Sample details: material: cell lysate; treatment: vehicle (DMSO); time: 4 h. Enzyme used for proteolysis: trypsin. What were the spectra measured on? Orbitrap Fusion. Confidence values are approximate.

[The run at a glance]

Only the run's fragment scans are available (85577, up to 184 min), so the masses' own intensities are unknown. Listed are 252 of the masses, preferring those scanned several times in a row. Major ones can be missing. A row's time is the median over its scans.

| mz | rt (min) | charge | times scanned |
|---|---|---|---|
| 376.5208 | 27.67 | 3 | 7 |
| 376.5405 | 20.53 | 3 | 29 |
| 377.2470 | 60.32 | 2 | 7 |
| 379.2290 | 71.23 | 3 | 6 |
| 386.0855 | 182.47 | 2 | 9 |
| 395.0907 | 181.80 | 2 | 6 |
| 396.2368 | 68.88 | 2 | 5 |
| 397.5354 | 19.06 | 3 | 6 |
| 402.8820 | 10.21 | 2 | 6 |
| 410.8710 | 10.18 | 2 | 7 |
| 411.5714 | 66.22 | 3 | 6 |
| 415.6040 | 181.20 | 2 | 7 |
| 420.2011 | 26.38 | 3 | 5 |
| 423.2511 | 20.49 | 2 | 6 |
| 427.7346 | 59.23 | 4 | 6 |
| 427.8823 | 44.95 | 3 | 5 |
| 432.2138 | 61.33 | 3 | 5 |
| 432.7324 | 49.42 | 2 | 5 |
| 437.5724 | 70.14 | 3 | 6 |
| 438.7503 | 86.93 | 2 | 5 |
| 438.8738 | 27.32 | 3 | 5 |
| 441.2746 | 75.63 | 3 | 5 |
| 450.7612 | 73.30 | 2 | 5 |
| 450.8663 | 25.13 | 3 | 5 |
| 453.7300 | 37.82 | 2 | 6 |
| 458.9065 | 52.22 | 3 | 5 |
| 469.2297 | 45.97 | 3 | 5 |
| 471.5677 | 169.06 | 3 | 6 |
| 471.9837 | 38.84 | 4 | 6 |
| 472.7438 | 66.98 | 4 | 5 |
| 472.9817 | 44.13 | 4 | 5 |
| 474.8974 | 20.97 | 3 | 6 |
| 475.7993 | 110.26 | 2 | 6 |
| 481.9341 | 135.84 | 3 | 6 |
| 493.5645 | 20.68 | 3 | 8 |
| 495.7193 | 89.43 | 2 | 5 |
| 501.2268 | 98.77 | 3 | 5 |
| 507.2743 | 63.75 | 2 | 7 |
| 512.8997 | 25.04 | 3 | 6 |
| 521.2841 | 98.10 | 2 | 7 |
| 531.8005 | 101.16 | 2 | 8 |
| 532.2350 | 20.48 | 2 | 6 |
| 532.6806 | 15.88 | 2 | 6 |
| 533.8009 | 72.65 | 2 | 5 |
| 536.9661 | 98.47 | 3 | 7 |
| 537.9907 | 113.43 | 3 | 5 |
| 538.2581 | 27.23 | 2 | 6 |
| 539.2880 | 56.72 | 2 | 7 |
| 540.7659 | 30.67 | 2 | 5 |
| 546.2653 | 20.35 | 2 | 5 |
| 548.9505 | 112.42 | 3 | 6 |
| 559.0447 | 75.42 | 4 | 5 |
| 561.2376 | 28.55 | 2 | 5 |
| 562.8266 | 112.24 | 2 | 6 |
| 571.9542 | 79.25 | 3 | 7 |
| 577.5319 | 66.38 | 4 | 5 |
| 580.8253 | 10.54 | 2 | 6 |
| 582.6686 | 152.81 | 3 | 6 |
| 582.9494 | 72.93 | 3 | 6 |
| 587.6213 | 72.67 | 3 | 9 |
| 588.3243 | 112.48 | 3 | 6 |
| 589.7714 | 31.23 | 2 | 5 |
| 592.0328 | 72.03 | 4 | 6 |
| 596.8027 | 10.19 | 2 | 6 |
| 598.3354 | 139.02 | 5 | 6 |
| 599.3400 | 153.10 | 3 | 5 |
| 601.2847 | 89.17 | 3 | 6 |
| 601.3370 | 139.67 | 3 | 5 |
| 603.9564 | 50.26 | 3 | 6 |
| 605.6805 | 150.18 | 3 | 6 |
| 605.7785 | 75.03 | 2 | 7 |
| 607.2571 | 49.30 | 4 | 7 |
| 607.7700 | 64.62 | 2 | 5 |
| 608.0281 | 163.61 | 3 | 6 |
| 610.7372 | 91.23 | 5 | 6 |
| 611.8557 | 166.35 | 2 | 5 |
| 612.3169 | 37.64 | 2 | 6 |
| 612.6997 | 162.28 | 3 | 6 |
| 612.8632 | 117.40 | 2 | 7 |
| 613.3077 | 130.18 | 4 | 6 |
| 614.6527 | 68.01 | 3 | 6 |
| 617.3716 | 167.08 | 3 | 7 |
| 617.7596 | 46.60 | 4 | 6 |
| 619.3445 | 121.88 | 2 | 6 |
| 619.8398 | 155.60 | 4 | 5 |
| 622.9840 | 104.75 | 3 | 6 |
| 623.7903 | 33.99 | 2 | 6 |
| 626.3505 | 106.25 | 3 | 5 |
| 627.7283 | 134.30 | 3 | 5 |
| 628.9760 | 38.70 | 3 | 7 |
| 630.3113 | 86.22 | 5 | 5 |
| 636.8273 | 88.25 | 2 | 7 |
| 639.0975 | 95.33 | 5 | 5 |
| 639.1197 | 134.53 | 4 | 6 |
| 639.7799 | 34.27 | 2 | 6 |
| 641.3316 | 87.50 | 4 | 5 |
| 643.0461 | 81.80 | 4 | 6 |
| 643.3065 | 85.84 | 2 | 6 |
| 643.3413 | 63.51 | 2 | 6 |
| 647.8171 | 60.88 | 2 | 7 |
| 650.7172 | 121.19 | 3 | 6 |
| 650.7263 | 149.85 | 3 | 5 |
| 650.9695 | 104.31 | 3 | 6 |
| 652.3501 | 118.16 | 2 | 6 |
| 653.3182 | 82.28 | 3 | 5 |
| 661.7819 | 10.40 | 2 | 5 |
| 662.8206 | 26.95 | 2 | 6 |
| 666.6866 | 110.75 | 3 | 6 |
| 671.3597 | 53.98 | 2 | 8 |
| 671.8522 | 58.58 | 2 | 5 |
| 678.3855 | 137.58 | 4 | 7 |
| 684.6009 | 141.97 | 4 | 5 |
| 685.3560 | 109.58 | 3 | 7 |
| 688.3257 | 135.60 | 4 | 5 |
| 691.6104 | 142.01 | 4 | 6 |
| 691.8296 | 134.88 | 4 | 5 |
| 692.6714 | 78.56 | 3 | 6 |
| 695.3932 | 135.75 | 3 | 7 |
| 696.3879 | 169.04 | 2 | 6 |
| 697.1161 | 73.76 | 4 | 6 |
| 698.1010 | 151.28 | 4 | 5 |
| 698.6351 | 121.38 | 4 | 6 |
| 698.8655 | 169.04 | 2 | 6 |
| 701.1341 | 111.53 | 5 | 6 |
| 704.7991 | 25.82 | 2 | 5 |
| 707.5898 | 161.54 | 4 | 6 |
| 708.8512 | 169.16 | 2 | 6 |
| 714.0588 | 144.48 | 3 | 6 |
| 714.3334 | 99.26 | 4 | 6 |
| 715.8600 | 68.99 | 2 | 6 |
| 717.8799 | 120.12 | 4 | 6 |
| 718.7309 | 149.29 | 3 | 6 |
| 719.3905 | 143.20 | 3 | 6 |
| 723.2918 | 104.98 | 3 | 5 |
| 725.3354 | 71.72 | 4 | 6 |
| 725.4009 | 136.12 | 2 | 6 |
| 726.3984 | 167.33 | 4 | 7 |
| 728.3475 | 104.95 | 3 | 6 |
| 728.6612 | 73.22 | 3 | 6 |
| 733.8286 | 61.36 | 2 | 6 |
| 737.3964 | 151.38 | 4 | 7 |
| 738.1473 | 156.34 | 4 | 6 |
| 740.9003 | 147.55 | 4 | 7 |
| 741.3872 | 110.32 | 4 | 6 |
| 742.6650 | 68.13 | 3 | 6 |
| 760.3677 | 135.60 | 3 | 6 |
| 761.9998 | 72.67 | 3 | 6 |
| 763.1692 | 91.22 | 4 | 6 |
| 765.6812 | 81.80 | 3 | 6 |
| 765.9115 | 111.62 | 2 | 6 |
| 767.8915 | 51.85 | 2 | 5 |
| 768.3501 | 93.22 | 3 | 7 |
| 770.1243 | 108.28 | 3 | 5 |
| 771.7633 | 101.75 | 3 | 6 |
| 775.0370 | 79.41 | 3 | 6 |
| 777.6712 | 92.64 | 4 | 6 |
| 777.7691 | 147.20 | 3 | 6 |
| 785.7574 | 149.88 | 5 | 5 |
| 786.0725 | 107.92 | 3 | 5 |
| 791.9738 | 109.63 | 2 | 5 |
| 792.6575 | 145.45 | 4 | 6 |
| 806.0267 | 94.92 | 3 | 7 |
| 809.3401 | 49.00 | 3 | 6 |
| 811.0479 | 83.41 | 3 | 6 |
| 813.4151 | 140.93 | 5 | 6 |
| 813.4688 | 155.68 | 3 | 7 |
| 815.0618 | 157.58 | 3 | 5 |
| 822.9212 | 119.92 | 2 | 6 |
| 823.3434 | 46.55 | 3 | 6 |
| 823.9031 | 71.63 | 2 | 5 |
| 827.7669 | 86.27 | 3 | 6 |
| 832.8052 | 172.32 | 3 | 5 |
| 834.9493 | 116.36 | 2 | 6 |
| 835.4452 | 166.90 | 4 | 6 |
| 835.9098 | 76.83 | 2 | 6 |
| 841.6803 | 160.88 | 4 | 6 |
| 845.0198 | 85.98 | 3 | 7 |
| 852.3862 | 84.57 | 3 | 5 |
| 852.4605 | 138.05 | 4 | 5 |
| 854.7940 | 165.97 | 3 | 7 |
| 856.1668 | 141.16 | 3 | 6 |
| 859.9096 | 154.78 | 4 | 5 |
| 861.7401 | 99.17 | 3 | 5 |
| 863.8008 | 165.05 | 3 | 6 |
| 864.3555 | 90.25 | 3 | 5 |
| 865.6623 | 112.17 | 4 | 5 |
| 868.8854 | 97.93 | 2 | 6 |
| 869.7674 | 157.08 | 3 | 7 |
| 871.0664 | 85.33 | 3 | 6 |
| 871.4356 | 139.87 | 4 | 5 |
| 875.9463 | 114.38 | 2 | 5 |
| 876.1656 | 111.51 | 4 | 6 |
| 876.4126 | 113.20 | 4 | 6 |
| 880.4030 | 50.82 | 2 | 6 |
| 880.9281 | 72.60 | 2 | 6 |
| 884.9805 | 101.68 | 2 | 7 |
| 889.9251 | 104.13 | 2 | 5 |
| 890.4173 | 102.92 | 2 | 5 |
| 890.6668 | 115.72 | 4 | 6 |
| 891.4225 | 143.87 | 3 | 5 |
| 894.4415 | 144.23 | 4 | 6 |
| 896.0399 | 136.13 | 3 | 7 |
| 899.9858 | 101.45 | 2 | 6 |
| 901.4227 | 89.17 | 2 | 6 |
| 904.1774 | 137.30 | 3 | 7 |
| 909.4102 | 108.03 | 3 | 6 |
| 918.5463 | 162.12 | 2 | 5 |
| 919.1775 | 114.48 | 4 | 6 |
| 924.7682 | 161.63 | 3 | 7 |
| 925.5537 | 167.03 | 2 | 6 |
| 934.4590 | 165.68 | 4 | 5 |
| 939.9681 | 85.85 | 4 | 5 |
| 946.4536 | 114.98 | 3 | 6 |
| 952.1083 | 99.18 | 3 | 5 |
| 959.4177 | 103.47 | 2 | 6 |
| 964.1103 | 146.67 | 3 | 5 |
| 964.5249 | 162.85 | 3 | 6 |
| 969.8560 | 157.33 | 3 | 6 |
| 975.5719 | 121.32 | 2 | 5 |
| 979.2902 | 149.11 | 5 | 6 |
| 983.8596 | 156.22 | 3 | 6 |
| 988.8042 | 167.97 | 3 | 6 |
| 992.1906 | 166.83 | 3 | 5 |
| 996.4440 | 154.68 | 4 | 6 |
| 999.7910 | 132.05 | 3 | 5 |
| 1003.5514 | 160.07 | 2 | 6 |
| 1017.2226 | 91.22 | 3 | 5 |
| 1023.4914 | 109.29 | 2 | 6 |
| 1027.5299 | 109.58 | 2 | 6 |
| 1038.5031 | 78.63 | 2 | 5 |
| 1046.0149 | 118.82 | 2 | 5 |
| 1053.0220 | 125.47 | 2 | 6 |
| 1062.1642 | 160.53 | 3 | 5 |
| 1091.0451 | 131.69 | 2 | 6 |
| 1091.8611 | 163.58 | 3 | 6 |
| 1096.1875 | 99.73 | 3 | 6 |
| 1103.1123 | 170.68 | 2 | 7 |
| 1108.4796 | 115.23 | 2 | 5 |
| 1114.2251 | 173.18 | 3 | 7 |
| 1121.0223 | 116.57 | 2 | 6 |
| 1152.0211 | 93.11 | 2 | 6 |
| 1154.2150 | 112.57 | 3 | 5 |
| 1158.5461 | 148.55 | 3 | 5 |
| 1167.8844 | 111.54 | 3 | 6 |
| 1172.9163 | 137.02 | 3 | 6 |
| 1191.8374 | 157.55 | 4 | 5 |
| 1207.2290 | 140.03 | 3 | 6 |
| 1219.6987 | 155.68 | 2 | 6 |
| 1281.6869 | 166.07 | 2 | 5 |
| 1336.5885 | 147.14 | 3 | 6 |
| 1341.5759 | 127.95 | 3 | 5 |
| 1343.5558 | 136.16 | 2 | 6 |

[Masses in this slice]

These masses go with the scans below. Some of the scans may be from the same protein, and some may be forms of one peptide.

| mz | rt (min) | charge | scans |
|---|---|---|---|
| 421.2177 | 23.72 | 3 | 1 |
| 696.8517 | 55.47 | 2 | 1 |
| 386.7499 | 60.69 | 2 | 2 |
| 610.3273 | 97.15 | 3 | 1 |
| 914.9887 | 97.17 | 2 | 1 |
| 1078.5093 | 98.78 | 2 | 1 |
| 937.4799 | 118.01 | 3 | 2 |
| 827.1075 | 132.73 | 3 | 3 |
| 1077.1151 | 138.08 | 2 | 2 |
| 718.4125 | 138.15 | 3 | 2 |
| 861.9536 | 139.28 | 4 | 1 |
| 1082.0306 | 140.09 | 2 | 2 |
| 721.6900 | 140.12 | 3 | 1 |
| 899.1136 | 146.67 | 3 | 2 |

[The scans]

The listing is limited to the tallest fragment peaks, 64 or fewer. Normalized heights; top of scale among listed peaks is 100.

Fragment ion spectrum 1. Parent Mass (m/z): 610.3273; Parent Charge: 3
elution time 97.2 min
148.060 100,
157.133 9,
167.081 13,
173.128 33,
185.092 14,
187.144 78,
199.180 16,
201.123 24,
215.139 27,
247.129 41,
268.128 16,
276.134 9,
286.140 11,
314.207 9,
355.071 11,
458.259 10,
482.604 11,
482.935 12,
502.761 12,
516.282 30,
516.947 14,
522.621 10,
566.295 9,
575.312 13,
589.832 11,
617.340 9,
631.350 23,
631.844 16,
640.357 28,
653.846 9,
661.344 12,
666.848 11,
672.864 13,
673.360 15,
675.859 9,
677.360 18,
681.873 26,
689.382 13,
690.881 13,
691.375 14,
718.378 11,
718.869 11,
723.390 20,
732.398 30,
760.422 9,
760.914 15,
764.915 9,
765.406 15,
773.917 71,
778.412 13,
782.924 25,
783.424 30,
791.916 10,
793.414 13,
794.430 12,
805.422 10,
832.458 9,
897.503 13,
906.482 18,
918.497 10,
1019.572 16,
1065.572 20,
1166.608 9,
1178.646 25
Possible identities:
1. TIKDGKFQFLTTTTVE | very high
Assignments: y1+ (148.06), y2+ (247.13), b2+ (215.14), b4+ (458.26), b8+ (918.50), b9+ (1065.57), b10+ (1178.65), b10++ (589.83), b11++ (640.36), b12++ (690.88), b14++ (791.92), y12-H2O++ (677.36), b11-H2O++ (631.35), b11-NH3++ (631.84), b12-H2O++ (681.87), b13-H2O++ (732.40), b14-H2O++ (782.92), b14-NH3++ (783.42), b15-H2O++ (832.46), a2+ (187.14), internal TV-CO (173.13), internal TV (201.12), internal FQ (276.13)

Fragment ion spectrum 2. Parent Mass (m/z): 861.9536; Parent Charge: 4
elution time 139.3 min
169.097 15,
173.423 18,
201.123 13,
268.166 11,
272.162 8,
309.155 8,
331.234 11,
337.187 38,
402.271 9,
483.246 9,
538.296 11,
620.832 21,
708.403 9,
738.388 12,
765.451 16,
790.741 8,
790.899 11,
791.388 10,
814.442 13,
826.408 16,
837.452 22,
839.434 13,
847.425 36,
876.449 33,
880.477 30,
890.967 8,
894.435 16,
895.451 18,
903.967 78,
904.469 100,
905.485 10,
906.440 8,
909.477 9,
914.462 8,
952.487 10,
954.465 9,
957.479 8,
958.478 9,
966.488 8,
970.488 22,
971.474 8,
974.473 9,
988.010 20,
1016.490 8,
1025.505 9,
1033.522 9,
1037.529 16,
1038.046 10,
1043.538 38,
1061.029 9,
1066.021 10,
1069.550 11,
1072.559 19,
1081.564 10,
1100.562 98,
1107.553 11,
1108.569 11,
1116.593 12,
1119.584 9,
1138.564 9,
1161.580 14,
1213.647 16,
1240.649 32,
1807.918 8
Possible identities:
1. GFKEYLVENKQEDIIPAVSALGYDSYLAAIK | very high
Assignments: y3+ (331.23), y4+ (402.27), y7+ (765.45), y8+ (880.48), y9+ (1043.54), y10+ (1100.56), y11+ (1213.65), b6+ (738.39), b7+ (837.45), b8+ (966.49), b14++ (847.43), b15++ (903.97), b16++ (952.49), b17++ (988.01), b20++ (1116.59), b15-NH3++ (895.45), b19-NH3++ (1072.56), internal PA (169.10), internal PAV (268.17), internal SAL (272.16), b15++ isotope (904.47)

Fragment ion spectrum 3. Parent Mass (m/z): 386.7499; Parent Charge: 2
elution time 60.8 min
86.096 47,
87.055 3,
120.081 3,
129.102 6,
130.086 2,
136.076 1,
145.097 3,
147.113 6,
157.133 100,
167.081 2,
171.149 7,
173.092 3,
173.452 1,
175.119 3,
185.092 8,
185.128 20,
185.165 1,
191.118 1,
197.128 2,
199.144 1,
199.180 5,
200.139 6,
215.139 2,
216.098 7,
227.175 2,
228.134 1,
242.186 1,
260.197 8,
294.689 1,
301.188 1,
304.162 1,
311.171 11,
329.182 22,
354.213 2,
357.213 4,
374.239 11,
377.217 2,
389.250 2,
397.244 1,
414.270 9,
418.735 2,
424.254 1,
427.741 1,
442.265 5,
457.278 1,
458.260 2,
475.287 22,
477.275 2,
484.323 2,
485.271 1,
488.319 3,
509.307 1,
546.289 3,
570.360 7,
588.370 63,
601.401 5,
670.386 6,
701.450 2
Possible identities:
1. AILTNIK | high
Assignments: y1+ (147.11), y2+ (260.20), y3+ (374.24), y4+ (475.29), y5+ (588.37), y5++ (294.69), y6+ (701.45), b2+ (185.13), y1-H2O+ (129.10), y1-NH3+ (130.09), y2-H2O+ (242.19), y3-NH3+ (357.21), y4-H2O+ (457.28), y4-NH3+ (458.26), y5-H2O+ (570.36), a2+ (157.13), internal LT-H2O (197.13), internal IL-CO (199.18), internal NI-CO (200.14), internal LT (215.14), internal TN (216.10), internal IL (227.18), internal NI (228.13), internal LTN-H2O (311.17), internal LTN (329.18), internal ILTN (442.27), imm. L/I (86.10), imm. N (87.06)

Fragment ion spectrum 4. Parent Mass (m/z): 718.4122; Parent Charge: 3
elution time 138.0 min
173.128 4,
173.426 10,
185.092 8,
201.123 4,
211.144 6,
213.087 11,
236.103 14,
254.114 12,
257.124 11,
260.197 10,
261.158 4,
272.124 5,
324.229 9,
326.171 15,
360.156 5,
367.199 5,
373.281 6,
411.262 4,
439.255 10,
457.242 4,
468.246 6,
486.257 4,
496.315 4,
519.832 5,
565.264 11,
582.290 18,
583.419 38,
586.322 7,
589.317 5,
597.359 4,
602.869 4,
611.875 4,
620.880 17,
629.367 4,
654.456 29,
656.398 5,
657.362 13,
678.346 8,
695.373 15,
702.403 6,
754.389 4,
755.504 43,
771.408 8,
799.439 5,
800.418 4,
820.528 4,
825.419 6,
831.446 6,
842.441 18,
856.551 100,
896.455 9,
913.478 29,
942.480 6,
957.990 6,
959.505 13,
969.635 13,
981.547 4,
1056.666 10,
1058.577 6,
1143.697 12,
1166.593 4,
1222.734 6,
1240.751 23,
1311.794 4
Possible identities:
1. AANPDIIFAPSSITTAPLIIK | very high
Assignments: y2+ (260.20), y3+ (373.28), y5+ (583.42), y6+ (654.46), y7+ (755.50), y8+ (856.55), y9+ (969.64), y10+ (1056.67), y11+ (1143.70), y12+ (1240.75), y12++ (620.88), y13+ (1311.79), y13++ (656.40), b3+ (257.12), b6+ (582.29), b7+ (695.37), b8+ (842.44), b9+ (913.48), y10-H2O++ (519.83), y12-H2O+ (1222.73), y12-H2O++ (611.88), b6-NH3+ (565.26), b7-NH3+ (678.35), b8-NH3+ (825.42), b9-NH3+ (896.46), b12-H2O+ (1166.59), internal SI-CO (173.13), internal PS (185.09), internal SI (201.12), internal PL (211.14), internal PD (213.09), internal PSS-H2O (254.11), internal IF (261.16), internal PSS (272.12), internal PLI (324.23), internal PDI (326.17), internal PDII (439.26), internal PSSIT (486.26), internal PDIIF (586.32), internal PDIIFA (657.36)
Probably mixed in: ETFVQEIVDEVK (2+, m/z 718.37): y5+ (589.32), y6+ (702.40), y7+ (831.45), y8+ (959.51), y9+ (1058.58)

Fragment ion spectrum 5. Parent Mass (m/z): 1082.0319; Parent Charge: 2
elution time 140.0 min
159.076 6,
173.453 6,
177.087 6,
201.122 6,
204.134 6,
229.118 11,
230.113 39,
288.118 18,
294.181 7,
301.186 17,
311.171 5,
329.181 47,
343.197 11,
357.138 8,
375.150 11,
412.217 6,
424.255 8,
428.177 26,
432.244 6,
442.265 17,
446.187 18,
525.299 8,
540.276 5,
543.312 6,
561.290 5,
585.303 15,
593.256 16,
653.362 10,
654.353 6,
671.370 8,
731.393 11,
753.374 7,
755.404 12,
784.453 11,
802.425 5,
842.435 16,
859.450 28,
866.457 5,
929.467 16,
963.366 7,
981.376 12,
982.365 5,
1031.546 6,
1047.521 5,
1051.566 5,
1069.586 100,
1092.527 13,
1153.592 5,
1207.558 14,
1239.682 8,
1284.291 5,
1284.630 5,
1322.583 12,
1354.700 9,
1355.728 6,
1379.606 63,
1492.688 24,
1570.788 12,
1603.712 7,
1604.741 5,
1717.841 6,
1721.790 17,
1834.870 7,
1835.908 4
Possible identities:
1. SAAVITQLGDDYSSGLGSFFK | very high
Assignments: y2+ (294.18), y5+ (585.30), y7+ (755.40), y8+ (842.44), y9+ (929.47), y10+ (1092.53), y11+ (1207.56), y12+ (1322.58), y13+ (1379.61), y14+ (1492.69), y16+ (1721.79), y17+ (1834.87), b2+ (159.08), b3+ (230.11), b4+ (329.18), b5+ (442.27), b6+ (543.31), b7+ (671.37), b8+ (784.45), y15-NH3+ (1603.71), b4-H2O+ (311.17), b5-H2O+ (424.26), b6-H2O+ (525.30), b7-H2O+ (653.36), a4+ (301.19), internal ITQ (343.20)

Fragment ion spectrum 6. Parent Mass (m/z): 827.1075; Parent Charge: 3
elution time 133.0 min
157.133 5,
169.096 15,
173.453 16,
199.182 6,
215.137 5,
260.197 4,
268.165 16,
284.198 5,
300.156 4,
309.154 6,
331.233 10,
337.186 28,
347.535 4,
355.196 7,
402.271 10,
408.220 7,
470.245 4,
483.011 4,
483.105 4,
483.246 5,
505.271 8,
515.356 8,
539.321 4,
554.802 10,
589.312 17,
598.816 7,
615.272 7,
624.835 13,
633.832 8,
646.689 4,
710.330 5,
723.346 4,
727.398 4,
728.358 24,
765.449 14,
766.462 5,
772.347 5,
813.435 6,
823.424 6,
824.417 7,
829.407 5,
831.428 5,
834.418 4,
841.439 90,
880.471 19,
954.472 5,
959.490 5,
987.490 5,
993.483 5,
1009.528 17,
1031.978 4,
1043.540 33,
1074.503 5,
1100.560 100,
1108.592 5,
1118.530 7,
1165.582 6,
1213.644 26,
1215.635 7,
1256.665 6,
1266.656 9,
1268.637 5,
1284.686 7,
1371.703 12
Relative to scan 2, the neutral mass is about 965.48 Da lighter. Shared peaks include that scan's y3+, y4+, y7+, y8+, y9+, y10+ and y11+. Shifted by that mass, divided by the ion's charge: that scan's b17++ to 505.27 (b9++ here).
Possible identities:
1. NKQEDIIPAVSALGYDSYLAAIK | very high
Assignments: y2+ (260.20), y3+ (331.23), y4+ (402.27), y5+ (515.36), y7+ (765.45), y8+ (880.47), y9+ (1043.54), y10+ (1100.56), y11+ (1213.64), y12+ (1284.69), y13+ (1371.70), b5+ (615.27), b6+ (728.36), b7+ (841.44), b9+ (1009.53), b9++ (505.27), b10+ (1108.59), b10++ (554.80), b12+ (1266.66), b12++ (633.83), y11-NH3++ (598.82), b7-H2O+ (823.42), b7-NH3+ (824.42), b11-H2O++ (589.31), b12-H2O++ (624.84), internal PA (169.10), internal PAV (268.17), internal PAVS (355.20), internal PAVSAL (539.32)

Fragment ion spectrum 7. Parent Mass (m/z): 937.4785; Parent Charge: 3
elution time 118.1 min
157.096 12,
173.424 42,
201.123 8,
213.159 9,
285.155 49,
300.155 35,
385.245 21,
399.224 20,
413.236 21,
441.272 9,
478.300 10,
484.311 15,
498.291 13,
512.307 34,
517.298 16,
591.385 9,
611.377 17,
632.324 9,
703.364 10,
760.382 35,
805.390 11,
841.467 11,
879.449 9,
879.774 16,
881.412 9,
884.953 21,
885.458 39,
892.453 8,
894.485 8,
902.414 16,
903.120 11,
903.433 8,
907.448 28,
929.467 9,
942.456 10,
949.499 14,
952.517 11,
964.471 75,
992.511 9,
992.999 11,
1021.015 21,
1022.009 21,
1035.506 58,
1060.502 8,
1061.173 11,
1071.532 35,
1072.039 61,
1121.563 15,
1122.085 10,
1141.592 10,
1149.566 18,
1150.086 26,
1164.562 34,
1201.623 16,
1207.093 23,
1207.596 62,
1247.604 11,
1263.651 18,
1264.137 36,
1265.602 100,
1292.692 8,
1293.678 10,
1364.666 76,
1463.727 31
Possible identities:
1. GVQIDGVTGSITFNETGDANKDIAFIK | high
Assignments: y4+ (478.30), y5+ (591.39), y12+ (1292.69), y16++ (892.45), y18++ (992.51), y19++ (1021.02), y20++ (1071.53), y22++ (1149.57), y23++ (1207.09), y24++ (1263.65), b2+ (157.10), b3+ (285.16), y20++ isotope (1072.04), y23++ isotope (1207.60)

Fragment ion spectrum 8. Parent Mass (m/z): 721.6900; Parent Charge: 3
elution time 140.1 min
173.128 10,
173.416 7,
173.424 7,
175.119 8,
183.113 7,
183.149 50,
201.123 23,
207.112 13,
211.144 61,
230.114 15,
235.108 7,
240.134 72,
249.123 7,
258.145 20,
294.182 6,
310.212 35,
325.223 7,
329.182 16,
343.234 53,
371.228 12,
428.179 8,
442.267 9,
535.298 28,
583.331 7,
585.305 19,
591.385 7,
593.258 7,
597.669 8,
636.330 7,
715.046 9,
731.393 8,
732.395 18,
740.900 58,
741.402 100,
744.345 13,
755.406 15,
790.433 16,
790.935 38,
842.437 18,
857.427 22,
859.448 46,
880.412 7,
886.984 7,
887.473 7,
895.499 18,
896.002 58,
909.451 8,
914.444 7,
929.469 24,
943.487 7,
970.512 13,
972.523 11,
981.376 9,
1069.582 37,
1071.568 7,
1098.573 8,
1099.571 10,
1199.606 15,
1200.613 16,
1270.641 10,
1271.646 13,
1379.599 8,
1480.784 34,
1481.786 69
The same neutral mass as scan 5, at another charge and at about the same time. Recurring here: that scan's b4+, b5+, y2+, y5+, y7+, y8+, y9+ and y13+.
Possible identities:
1. SAAVITQLGDDYSSGLGSFFK | high
Assignments: y2+ (294.18), y5+ (585.31), y7+ (755.41), y8+ (842.44), y9+ (929.47), y13+ (1379.60), b3+ (230.11), b4+ (329.18), b5+ (442.27)

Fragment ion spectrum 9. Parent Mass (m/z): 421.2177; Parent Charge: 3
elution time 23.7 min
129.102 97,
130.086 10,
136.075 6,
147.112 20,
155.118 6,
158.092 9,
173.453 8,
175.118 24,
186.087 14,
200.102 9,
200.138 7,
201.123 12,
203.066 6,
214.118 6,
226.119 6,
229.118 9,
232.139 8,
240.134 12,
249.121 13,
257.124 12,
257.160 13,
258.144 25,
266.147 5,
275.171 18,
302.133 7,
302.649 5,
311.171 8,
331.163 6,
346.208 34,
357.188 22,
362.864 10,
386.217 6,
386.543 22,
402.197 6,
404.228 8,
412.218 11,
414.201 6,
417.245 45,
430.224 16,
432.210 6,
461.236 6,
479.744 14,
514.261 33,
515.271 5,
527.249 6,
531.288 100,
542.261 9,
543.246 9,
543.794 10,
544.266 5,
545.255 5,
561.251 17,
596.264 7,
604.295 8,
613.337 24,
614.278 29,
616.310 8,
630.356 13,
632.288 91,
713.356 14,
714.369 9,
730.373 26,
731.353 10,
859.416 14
Possible identities:
1. SDKTEAVNAAQK | very high
Assignments: y1+ (147.11), y2+ (275.17), y3+ (346.21), y4+ (417.25), y5+ (531.29), y5++ (266.15), y6+ (630.36), b2+ (203.07), b3+ (331.16), b4+ (432.21), b5+ (561.25), b6+ (632.29), b7+ (731.35), y1-H2O+ (129.10), y1-NH3+ (130.09), y2-H2O+ (257.16), y2-NH3+ (258.14), y5-NH3+ (514.26), b4-H2O+ (414.20), b6-H2O+ (614.28), a6+ (604.30), internal NA-CO (158.09), internal NA (186.09), internal AQ (200.10), internal VN (214.12), internal NAA (257.12), internal TEA (302.13)

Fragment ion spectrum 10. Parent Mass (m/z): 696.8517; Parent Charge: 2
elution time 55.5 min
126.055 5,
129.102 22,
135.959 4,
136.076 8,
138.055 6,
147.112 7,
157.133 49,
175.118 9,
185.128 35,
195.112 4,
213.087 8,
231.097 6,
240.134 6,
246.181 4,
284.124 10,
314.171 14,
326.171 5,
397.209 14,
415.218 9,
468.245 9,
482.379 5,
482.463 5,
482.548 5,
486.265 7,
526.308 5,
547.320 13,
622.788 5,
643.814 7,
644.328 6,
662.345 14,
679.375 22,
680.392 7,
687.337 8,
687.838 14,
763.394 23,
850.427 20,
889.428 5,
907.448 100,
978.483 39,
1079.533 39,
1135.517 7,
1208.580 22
Possible identities:
1. AIETAGSTDTSAIR | very high
Assignments: y1+ (175.12), y5+ (547.32), y6+ (662.35), y7+ (763.39), y8+ (850.43), y9+ (907.45), y10+ (978.48), y11+ (1079.53), y12+ (1208.58), b2+ (185.13), b3+ (314.17), b4+ (415.22), y9-H2O+ (889.43), b4-H2O+ (397.21), b5-H2O+ (468.25), a2+ (157.13), internal ET-H2O (213.09), internal ET (231.10)

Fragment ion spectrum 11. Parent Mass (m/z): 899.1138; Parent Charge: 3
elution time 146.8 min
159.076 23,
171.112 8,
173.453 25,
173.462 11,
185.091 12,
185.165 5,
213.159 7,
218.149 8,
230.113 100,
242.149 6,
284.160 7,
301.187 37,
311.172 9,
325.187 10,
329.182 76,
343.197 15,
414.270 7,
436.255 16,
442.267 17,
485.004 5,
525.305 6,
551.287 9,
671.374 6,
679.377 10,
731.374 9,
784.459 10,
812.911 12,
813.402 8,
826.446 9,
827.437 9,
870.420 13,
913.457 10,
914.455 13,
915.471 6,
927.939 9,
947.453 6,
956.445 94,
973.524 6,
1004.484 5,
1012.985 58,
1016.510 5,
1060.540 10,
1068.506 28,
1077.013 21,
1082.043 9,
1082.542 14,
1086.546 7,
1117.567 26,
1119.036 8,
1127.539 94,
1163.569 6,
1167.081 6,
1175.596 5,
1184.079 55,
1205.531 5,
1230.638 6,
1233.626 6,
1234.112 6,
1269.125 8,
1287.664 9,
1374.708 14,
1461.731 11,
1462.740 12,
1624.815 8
Compared with scan 5, this peptide measures about 532.27 Da heavier. The peaks in common include that scan's b2+, b3+, b4+, b5+, b7+ and b8+. Moved by the same mass: scan 5's y2+ to 826.45 (y7+ here), y5+ to 1117.57 (y10+ here), y7+ to 1287.66 (y12+ here), y8+ to 1374.71 (y13+ here), y9+ to 1461.73 (y14+ here).
Possible identities:
1. SAAVITQLGDDYSSGLGSFFKDAFAK | very high
Assignments: y2+ (218.15), y4+ (436.26), y5+ (551.29), y6+ (679.38), y7+ (826.45), y8+ (973.52), y9+ (1060.54), y10+ (1117.57), y11+ (1230.64), y12+ (1287.66), y13+ (1374.71), y14+ (1461.73), y14++ (731.37), y15+ (1624.82), y15++ (812.91), y16++ (870.42), y17++ (927.94), y18++ (956.45), y19++ (1012.99), y20++ (1077.01), y21++ (1127.54), y22++ (1184.08), y23++ (1233.63), y24++ (1269.13), b2+ (159.08), b3+ (230.11), b4+ (329.18), b5+ (442.27), b7+ (671.37), b8+ (784.46), y19-NH3++ (1004.48), y20-NH3++ (1068.51), y21-NH3++ (1119.04), b4-H2O+ (311.17), b6-H2O+ (525.31), a4+ (301.19), a5+ (414.27), internal AV (171.11), internal VI-CO (185.17), internal VI (213.16), internal QL (242.15), internal ITQ-H2O (325.19), internal ITQ (343.20), y14+ isotope (1462.74)

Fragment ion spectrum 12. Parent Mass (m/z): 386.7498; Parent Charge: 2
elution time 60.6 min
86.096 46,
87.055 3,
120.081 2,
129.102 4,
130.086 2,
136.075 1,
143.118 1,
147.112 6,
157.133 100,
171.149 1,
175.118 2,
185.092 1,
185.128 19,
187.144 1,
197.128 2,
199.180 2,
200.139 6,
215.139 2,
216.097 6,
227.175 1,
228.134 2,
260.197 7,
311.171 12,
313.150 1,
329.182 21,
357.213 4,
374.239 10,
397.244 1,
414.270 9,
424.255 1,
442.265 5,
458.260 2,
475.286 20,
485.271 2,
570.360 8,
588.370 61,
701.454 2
Same precursor as scan 3 and at about the same time. The peaks in common include that scan's b2+, y1+, y2+, y3+, y4+, y5+ and y6+.
Possible identities:
1. AILTNIK | very high
Assignments: y1+ (147.11), y2+ (260.20), y3+ (374.24), y4+ (475.29), y5+ (588.37), y6+ (701.45), b2+ (185.13), y1-H2O+ (129.10), y1-NH3+ (130.09), y3-NH3+ (357.21), y4-NH3+ (458.26), y5-H2O+ (570.36), a2+ (157.13), internal LT-CO (187.14), internal LT-H2O (197.13), internal IL-CO (199.18), internal NI-CO (200.14), internal LT (215.14), internal TN (216.10), internal IL (227.18), internal NI (228.13), internal LTN-H2O (311.17), internal LTN (329.18), internal ILTN (442.27), imm. L/I (86.10), imm. N (87.06)

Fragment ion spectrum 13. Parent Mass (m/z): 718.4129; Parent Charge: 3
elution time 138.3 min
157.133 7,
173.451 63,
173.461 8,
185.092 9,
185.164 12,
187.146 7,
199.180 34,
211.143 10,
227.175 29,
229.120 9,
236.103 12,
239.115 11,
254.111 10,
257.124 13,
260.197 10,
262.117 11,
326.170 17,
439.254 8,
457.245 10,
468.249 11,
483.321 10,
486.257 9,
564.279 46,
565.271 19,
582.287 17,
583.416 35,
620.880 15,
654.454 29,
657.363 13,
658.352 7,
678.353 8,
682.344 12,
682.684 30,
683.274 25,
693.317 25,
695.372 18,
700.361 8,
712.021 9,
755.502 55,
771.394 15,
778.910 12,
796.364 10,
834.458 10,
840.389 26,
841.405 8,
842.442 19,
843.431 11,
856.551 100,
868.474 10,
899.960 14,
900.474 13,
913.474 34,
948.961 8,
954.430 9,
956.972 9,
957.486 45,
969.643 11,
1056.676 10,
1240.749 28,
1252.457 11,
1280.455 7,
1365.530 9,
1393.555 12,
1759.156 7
Same precursor as scan 4 and at about the same time. The peaks in common include that scan's y5+, y6+, y7+, y8+, y9+, y10+, y12+ and y12++.
Possible identities:
1. AANPDIIFAPSSITTAPLIIK | very high
Assignments: y2+ (260.20), y3++ (187.15), y5+ (583.42), y6+ (654.45), y7+ (755.50), y8+ (856.55), y9+ (969.64), y10+ (1056.68), y12+ (1240.75), y12++ (620.88), b3+ (257.12), b6+ (582.29), b7+ (695.37), b8+ (842.44), b9+ (913.47), b3-H2O+ (239.12), b6-H2O+ (564.28), b7-NH3+ (678.35), internal PS (185.09), internal II-CO (199.18), internal PL (211.14), internal II (227.18), internal DI (229.12), internal PDI (326.17), internal PDII (439.25), internal PSSIT (486.26), internal PDIIFA (657.36)

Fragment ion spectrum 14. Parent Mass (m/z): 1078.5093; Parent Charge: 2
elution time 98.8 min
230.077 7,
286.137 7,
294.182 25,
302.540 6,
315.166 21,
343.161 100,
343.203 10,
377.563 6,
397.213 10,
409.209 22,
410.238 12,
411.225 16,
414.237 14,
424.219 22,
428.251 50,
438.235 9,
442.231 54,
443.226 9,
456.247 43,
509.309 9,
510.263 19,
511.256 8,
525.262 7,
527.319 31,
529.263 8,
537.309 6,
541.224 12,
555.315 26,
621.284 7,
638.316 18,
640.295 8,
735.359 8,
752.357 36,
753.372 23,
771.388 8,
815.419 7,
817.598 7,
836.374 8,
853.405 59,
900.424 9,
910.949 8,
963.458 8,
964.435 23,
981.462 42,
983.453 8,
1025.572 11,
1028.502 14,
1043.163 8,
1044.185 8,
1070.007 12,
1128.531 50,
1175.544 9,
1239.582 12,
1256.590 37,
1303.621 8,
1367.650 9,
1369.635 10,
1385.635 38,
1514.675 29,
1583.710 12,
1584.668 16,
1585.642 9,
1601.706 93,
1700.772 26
Possible identities:
1. LGGDIVSEEQFQTNQTDFK | very high
Assignments: y2+ (294.18), y3+ (409.21), y5+ (638.32), y6+ (752.36), y7+ (853.41), y8+ (981.46), y9+ (1128.53), y10+ (1256.59), y11+ (1385.64), y12+ (1514.68), y13+ (1601.71), y14+ (1700.77), b4+ (343.16), b5+ (456.25), b6+ (555.32), b8+ (771.39), b9+ (900.42), b12+ (1303.62), y5-NH3+ (621.28), y7-NH3+ (836.37), y8-H2O+ (963.46), y8-NH3+ (964.44), y13-H2O+ (1583.71), y13-NH3+ (1584.67), b5-H2O+ (438.24), b6-H2O+ (537.31), b8-H2O+ (753.37), a4+ (315.17), a5+ (428.25), a6+ (527.32), precursor-NH3++ (1070.01), internal GGD (230.08), internal GDI (286.14)

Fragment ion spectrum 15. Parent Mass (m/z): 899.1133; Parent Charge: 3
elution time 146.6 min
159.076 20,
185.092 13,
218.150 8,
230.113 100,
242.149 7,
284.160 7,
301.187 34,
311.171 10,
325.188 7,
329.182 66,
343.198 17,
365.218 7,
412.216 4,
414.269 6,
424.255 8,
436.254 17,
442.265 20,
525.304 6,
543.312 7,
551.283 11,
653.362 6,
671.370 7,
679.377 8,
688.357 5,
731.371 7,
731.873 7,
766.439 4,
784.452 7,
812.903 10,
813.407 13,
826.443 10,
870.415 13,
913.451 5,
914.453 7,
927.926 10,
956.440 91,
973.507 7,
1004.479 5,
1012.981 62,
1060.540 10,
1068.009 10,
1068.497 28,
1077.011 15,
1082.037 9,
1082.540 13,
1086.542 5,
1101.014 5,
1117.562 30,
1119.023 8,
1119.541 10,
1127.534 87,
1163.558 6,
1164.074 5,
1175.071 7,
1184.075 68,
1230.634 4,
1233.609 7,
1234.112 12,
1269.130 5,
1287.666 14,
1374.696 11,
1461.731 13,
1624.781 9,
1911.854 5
The same precursor as scan 11 and at about the same time. The peaks in common include that scan's y17++, y18++, y19++, y20++, y21++, y22++, y23++ and y24++.
Possible identities:
1. SAAVITQLGDDYSSGLGSFFKDAFAK | very high
Assignments: y2+ (218.15), y3+ (365.22), y4+ (436.25), y5+ (551.28), y6+ (679.38), y7+ (826.44), y8+ (973.51), y9+ (1060.54), y10+ (1117.56), y12+ (1287.67), y13+ (1374.70), y14+ (1461.73), y14++ (731.37), y15++ (812.90), y16++ (870.42), y17++ (927.93), y18+ (1911.85), y18++ (956.44), y19++ (1012.98), y20++ (1077.01), y21++ (1127.53), y22++ (1184.08), y23++ (1233.61), y24++ (1269.13), b2+ (159.08), b3+ (230.11), b4+ (329.18), b5+ (442.27), b6+ (543.31), b7+ (671.37), b8+ (784.45), y20-H2O++ (1068.01), y20-NH3++ (1068.50), y21-NH3++ (1119.02), y22-H2O++ (1175.07), b4-H2O+ (311.17), b5-H2O+ (424.26), b6-H2O+ (525.30), b7-H2O+ (653.36), b8-H2O+ (766.44), a4+ (301.19), a5+ (414.27), internal QL (242.15), internal ITQ-H2O (325.19), internal ITQ (343.20), y14++ isotope (731.87), y15++ isotope (813.41), y23++ isotope (1234.11)

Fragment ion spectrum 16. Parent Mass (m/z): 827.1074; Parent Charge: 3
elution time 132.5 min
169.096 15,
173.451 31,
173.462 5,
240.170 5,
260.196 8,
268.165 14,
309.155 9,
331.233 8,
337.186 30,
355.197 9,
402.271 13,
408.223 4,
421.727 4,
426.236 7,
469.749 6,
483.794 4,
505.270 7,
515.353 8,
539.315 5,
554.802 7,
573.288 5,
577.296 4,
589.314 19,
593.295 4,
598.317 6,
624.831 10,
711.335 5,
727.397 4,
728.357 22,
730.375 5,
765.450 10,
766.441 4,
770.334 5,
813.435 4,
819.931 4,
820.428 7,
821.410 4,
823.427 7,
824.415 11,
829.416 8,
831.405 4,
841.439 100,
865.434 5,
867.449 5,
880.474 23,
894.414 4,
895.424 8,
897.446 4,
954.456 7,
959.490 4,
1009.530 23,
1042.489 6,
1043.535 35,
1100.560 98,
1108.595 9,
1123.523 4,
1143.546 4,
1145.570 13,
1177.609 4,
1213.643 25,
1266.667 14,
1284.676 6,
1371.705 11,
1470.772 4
Same precursor as scan 6. The peaks in common include scan 6's y5+, y7+, y8+, y9+, y10+, y11+, y12+ and y13+.
Possible identities:
1. NKQEDIIPAVSALGYDSYLAAIK | very high
Assignments: y2+ (260.20), y3+ (331.23), y4+ (402.27), y5+ (515.35), y7+ (765.45), y8+ (880.47), y9+ (1043.54), y10+ (1100.56), y11+ (1213.64), y12+ (1284.68), y13+ (1371.71), y14+ (1470.77), y16++ (819.93), b6+ (728.36), b7+ (841.44), b8++ (469.75), b9+ (1009.53), b9++ (505.27), b10+ (1108.60), b10++ (554.80), b11++ (598.32), b12+ (1266.67), b6-NH3+ (711.34), b7-H2O+ (823.43), b7-NH3+ (824.42), b11-H2O+ (1177.61), b11-H2O++ (589.31), b12-H2O++ (624.83), internal PA (169.10), internal PAV (268.17), internal PAVS (355.20), internal PAVSA (426.24), internal PAVSAL (539.32), y16++ isotope (820.43)

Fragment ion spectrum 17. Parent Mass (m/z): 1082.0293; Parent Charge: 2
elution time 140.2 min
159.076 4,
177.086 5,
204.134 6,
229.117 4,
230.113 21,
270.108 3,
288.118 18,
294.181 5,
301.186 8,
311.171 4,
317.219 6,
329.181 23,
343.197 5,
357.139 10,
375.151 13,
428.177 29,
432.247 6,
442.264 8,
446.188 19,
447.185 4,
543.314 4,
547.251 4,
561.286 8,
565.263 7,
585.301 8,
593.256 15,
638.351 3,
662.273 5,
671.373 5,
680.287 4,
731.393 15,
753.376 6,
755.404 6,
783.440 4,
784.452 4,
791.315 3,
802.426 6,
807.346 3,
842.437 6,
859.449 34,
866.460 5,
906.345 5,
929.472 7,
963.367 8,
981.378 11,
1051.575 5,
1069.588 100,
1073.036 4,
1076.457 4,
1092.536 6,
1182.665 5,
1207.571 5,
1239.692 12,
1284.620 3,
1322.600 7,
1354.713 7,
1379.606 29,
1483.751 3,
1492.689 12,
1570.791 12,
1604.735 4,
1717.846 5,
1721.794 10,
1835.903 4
The same neutral mass as scan 8, in a different charge state and at about the same time. The peaks in common include that scan's b4+, b5+, y2+, y5+, y7+, y8+, y9+ and y13+.
Possible identities:
1. SAAVITQLGDDYSSGLGSFFK | very high
Assignments: y2+ (294.18), y5+ (585.30), y7+ (755.40), y8+ (842.44), y9+ (929.47), y10+ (1092.54), y11+ (1207.57), y12+ (1322.60), y13+ (1379.61), y14+ (1492.69), y16+ (1721.79), b2+ (159.08), b3+ (230.11), b4+ (329.18), b5+ (442.26), b6+ (543.31), b7+ (671.37), b8+ (784.45), b4-H2O+ (311.17), a4+ (301.19), precursor-H2O++ (1073.04), internal ITQ (343.20)

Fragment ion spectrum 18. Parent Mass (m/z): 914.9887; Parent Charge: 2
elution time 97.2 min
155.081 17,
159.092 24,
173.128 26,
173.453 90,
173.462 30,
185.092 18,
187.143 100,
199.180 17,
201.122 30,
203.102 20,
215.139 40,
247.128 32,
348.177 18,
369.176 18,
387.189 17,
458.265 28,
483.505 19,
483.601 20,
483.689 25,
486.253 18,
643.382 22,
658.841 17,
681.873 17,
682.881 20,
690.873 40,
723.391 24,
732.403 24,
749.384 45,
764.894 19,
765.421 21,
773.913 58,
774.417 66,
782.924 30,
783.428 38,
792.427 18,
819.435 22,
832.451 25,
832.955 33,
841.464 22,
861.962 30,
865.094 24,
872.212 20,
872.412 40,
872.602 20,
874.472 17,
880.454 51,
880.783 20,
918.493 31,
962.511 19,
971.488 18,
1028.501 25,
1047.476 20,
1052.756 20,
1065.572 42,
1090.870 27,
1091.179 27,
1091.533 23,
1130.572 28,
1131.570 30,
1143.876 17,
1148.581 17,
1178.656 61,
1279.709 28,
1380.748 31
Same neutral mass as scan 1, at another charge and at about the same time. The peaks in common include scan 1's b2+, b4+, b8+, b9+, b10+, b12++ and y2+.
Possible identities:
1. TIKDGKFQFLTTTTVE | very high
Assignments: y2+ (247.13), y3+ (348.18), b2+ (215.14), b4+ (458.27), b6+ (643.38), b8+ (918.49), b9+ (1065.57), b10+ (1178.66), b11+ (1279.71), b12+ (1380.75), b12++ (690.87), b15++ (841.46), b12-H2O++ (681.87), b13-H2O++ (732.40), b14-H2O++ (782.92), b14-NH3++ (783.43), b15-H2O++ (832.45), b15-NH3++ (832.96), a2+ (187.14)

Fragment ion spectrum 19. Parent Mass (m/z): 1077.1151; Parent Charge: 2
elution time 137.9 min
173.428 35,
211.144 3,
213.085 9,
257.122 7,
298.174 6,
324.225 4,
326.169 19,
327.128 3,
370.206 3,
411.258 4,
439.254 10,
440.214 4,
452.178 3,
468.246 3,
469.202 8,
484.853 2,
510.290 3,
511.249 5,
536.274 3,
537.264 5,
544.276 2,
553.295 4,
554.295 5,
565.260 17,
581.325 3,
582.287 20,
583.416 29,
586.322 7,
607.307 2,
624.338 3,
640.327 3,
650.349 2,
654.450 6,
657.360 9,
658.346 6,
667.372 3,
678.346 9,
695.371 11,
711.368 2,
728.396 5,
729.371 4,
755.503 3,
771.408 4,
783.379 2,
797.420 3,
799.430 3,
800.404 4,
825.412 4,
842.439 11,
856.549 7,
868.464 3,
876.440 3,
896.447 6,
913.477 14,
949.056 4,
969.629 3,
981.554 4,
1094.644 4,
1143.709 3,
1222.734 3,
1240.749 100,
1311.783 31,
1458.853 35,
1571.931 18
Same neutral mass as scan 4, in a different charge state and at about the same time. Recurring here: scan 4's b9+, y5+, y6+, y7+, y8+, y9+, y12+ and y13+.
Possible identities:
1. AANPDIIFAPSSITTAPLIIK | very high
Assignments: y5+ (583.42), y6+ (654.45), y7+ (755.50), y8+ (856.55), y9+ (969.63), y12+ (1240.75), y13+ (1311.78), y14+ (1458.85), y15+ (1571.93), y18++ (949.06), b3+ (257.12), b5+ (469.20), b6+ (582.29), b7+ (695.37), b8+ (842.44), b9+ (913.48), y12-H2O+ (1222.73), b5-NH3+ (452.18), b6-NH3+ (565.26), b7-NH3+ (678.35), b8-NH3+ (825.41), b9-NH3+ (896.45), a6+ (554.30), a7+ (667.37), internal PL (211.14), internal PD (213.09), internal PLI (324.23), internal PDI (326.17), internal NPD (327.13), internal PDII (439.25), internal NPDI (440.21), internal PDIIF (586.32), internal PDIIFA (657.36)

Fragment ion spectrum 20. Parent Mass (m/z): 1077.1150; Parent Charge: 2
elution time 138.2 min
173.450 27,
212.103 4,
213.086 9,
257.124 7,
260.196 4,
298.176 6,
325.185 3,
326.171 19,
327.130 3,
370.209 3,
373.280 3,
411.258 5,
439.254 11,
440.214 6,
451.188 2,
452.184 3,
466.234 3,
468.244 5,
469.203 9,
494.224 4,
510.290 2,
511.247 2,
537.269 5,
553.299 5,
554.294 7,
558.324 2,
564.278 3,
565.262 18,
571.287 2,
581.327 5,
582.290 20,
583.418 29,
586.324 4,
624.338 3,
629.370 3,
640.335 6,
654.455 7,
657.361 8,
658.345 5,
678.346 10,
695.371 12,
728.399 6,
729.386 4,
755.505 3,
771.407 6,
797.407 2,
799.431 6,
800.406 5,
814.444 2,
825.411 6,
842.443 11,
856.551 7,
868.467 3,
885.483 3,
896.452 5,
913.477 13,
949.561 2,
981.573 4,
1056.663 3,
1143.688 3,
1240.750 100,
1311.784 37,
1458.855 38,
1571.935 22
Same precursor as scan 19 and at about the same time. Recurring here: scan 19's y5+, y6+, y7+, y8+, y12+, y13+, y14+ and y15+.
Possible identities:
1. AANPDIIFAPSSITTAPLIIK | very high
Assignments: y2+ (260.20), y3+ (373.28), y5+ (583.42), y6+ (654.46), y7+ (755.51), y8+ (856.55), y10+ (1056.66), y11+ (1143.69), y12+ (1240.75), y13+ (1311.78), y14+ (1458.86), y15+ (1571.94), b3+ (257.12), b5+ (469.20), b6+ (582.29), b7+ (695.37), b8+ (842.44), b9+ (913.48), b5-H2O+ (451.19), b6-H2O+ (564.28), b6-NH3+ (565.26), b7-NH3+ (678.35), b8-NH3+ (825.41), b9-NH3+ (896.45), a6+ (554.29), a8+ (814.44), a9+ (885.48), internal NP (212.10), internal PD (213.09), internal PDI (326.17), internal NPD (327.13), internal PDII (439.25), internal NPDI (440.21), internal PDIIF (586.32), internal PDIIFA (657.36)

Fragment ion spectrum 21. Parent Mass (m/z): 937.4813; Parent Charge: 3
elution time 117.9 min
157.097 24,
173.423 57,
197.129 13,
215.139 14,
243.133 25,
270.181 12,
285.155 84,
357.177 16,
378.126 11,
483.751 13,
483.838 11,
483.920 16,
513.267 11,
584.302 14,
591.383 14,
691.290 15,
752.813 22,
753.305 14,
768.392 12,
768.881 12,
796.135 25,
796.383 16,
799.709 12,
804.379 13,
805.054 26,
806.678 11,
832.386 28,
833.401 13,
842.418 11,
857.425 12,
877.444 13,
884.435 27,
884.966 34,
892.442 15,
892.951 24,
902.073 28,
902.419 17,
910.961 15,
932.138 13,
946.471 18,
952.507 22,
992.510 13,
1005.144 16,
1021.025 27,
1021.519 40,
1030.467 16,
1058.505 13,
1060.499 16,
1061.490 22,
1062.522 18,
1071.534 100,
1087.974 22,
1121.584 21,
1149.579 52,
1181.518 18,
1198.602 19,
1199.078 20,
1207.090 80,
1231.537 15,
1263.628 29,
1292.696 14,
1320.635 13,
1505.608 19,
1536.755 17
The same precursor as scan 7 and at about the same time. Shared peaks include that scan's y12+, y16++, y18++, y19++, y20++, y22++, y23++ and y24++.
Possible identities:
1. GVQIDGVTGSITFNETGDANKDIAFIK | high
Assignments: y5+ (591.38), y12+ (1292.70), y14++ (768.39), y16++ (892.44), y18++ (992.51), y19++ (1021.03), y20++ (1071.53), y22++ (1149.58), y23++ (1207.09), y24++ (1263.63), b2+ (157.10), b3+ (285.16), b5+ (513.27), y15-NH3++ (833.40), y20-H2O++ (1062.52), y23-NH3++ (1198.60), internal QID (357.18), y16++ isotope (892.95), y19++ isotope (1021.52)

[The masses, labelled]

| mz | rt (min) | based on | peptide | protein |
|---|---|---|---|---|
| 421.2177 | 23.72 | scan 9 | SDKTEAVNAAQK | ABC transporter substrate-binding protein (A0A3E2VQC3) |
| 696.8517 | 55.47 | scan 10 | AIETAGSTDTSAIR | ABC transporter substrate-binding protein (A0A3E2VQC3) |
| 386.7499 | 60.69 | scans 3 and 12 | AILTNIK | ABC transporter substrate-binding protein (A0A3E2VQC3) |
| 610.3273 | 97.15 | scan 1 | TIKDGKFQFLTTTTVE | ABC transporter substrate-binding protein (A0A3E2VQC3) |
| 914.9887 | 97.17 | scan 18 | TIKDGKFQFLTTTTVE | ABC transporter substrate-binding protein (A0A3E2VQC3) |
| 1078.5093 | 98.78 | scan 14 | LGGDIVSEEQFQTNQTDFK | ABC transporter substrate-binding protein (A0A3E2VQC3) |
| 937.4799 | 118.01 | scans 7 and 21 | GVQIDGVTGSITFNETGDANKDIAFIK | ABC transporter substrate-binding protein (A0A3E2VQC3) |
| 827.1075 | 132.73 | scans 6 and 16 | NKQEDIIPAVSALGYDSYLAAIK | ABC transporter substrate-binding protein (A0A3E2VQC3) |
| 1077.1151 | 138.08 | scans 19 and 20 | AANPDIIFAPSSITTAPLIIK | ABC transporter substrate-binding protein (A0A3E2VQC3) |
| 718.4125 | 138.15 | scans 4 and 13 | AANPDIIFAPSSITTAPLIIK | ABC transporter substrate-binding protein (A0A3E2VQC3) |
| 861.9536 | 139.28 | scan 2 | GFKEYLVENKQEDIIPAVSALGYDSYLAAIK | ABC transporter substrate-binding protein (A0A3E2VQC3) |
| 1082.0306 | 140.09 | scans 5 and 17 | SAAVITQLGDDYSSGLGSFFK | ABC transporter substrate-binding protein (A0A3E2VQC3) |
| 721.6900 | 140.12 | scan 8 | SAAVITQLGDDYSSGLGSFFK | ABC transporter substrate-binding protein (A0A3E2VQC3) |
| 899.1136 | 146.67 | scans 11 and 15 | SAAVITQLGDDYSSGLGSFFKDAFAK | ABC transporter substrate-binding protein (A0A3E2VQC3) |

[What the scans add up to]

- Scans 1, 2, 3, 4, 5, 6, 7, 8, 9, 10, 11, 12, 13, 14, 15, 16, 17, 18, 19, 20 and 21: 11 peptides of ABC transporter substrate-binding protein (ABID13_004169, A0A3E2VQC3, Enterocloster citroniae). These scans cover residues 83-94, 168-240, 295-339 and 344-386 of its 386 residues.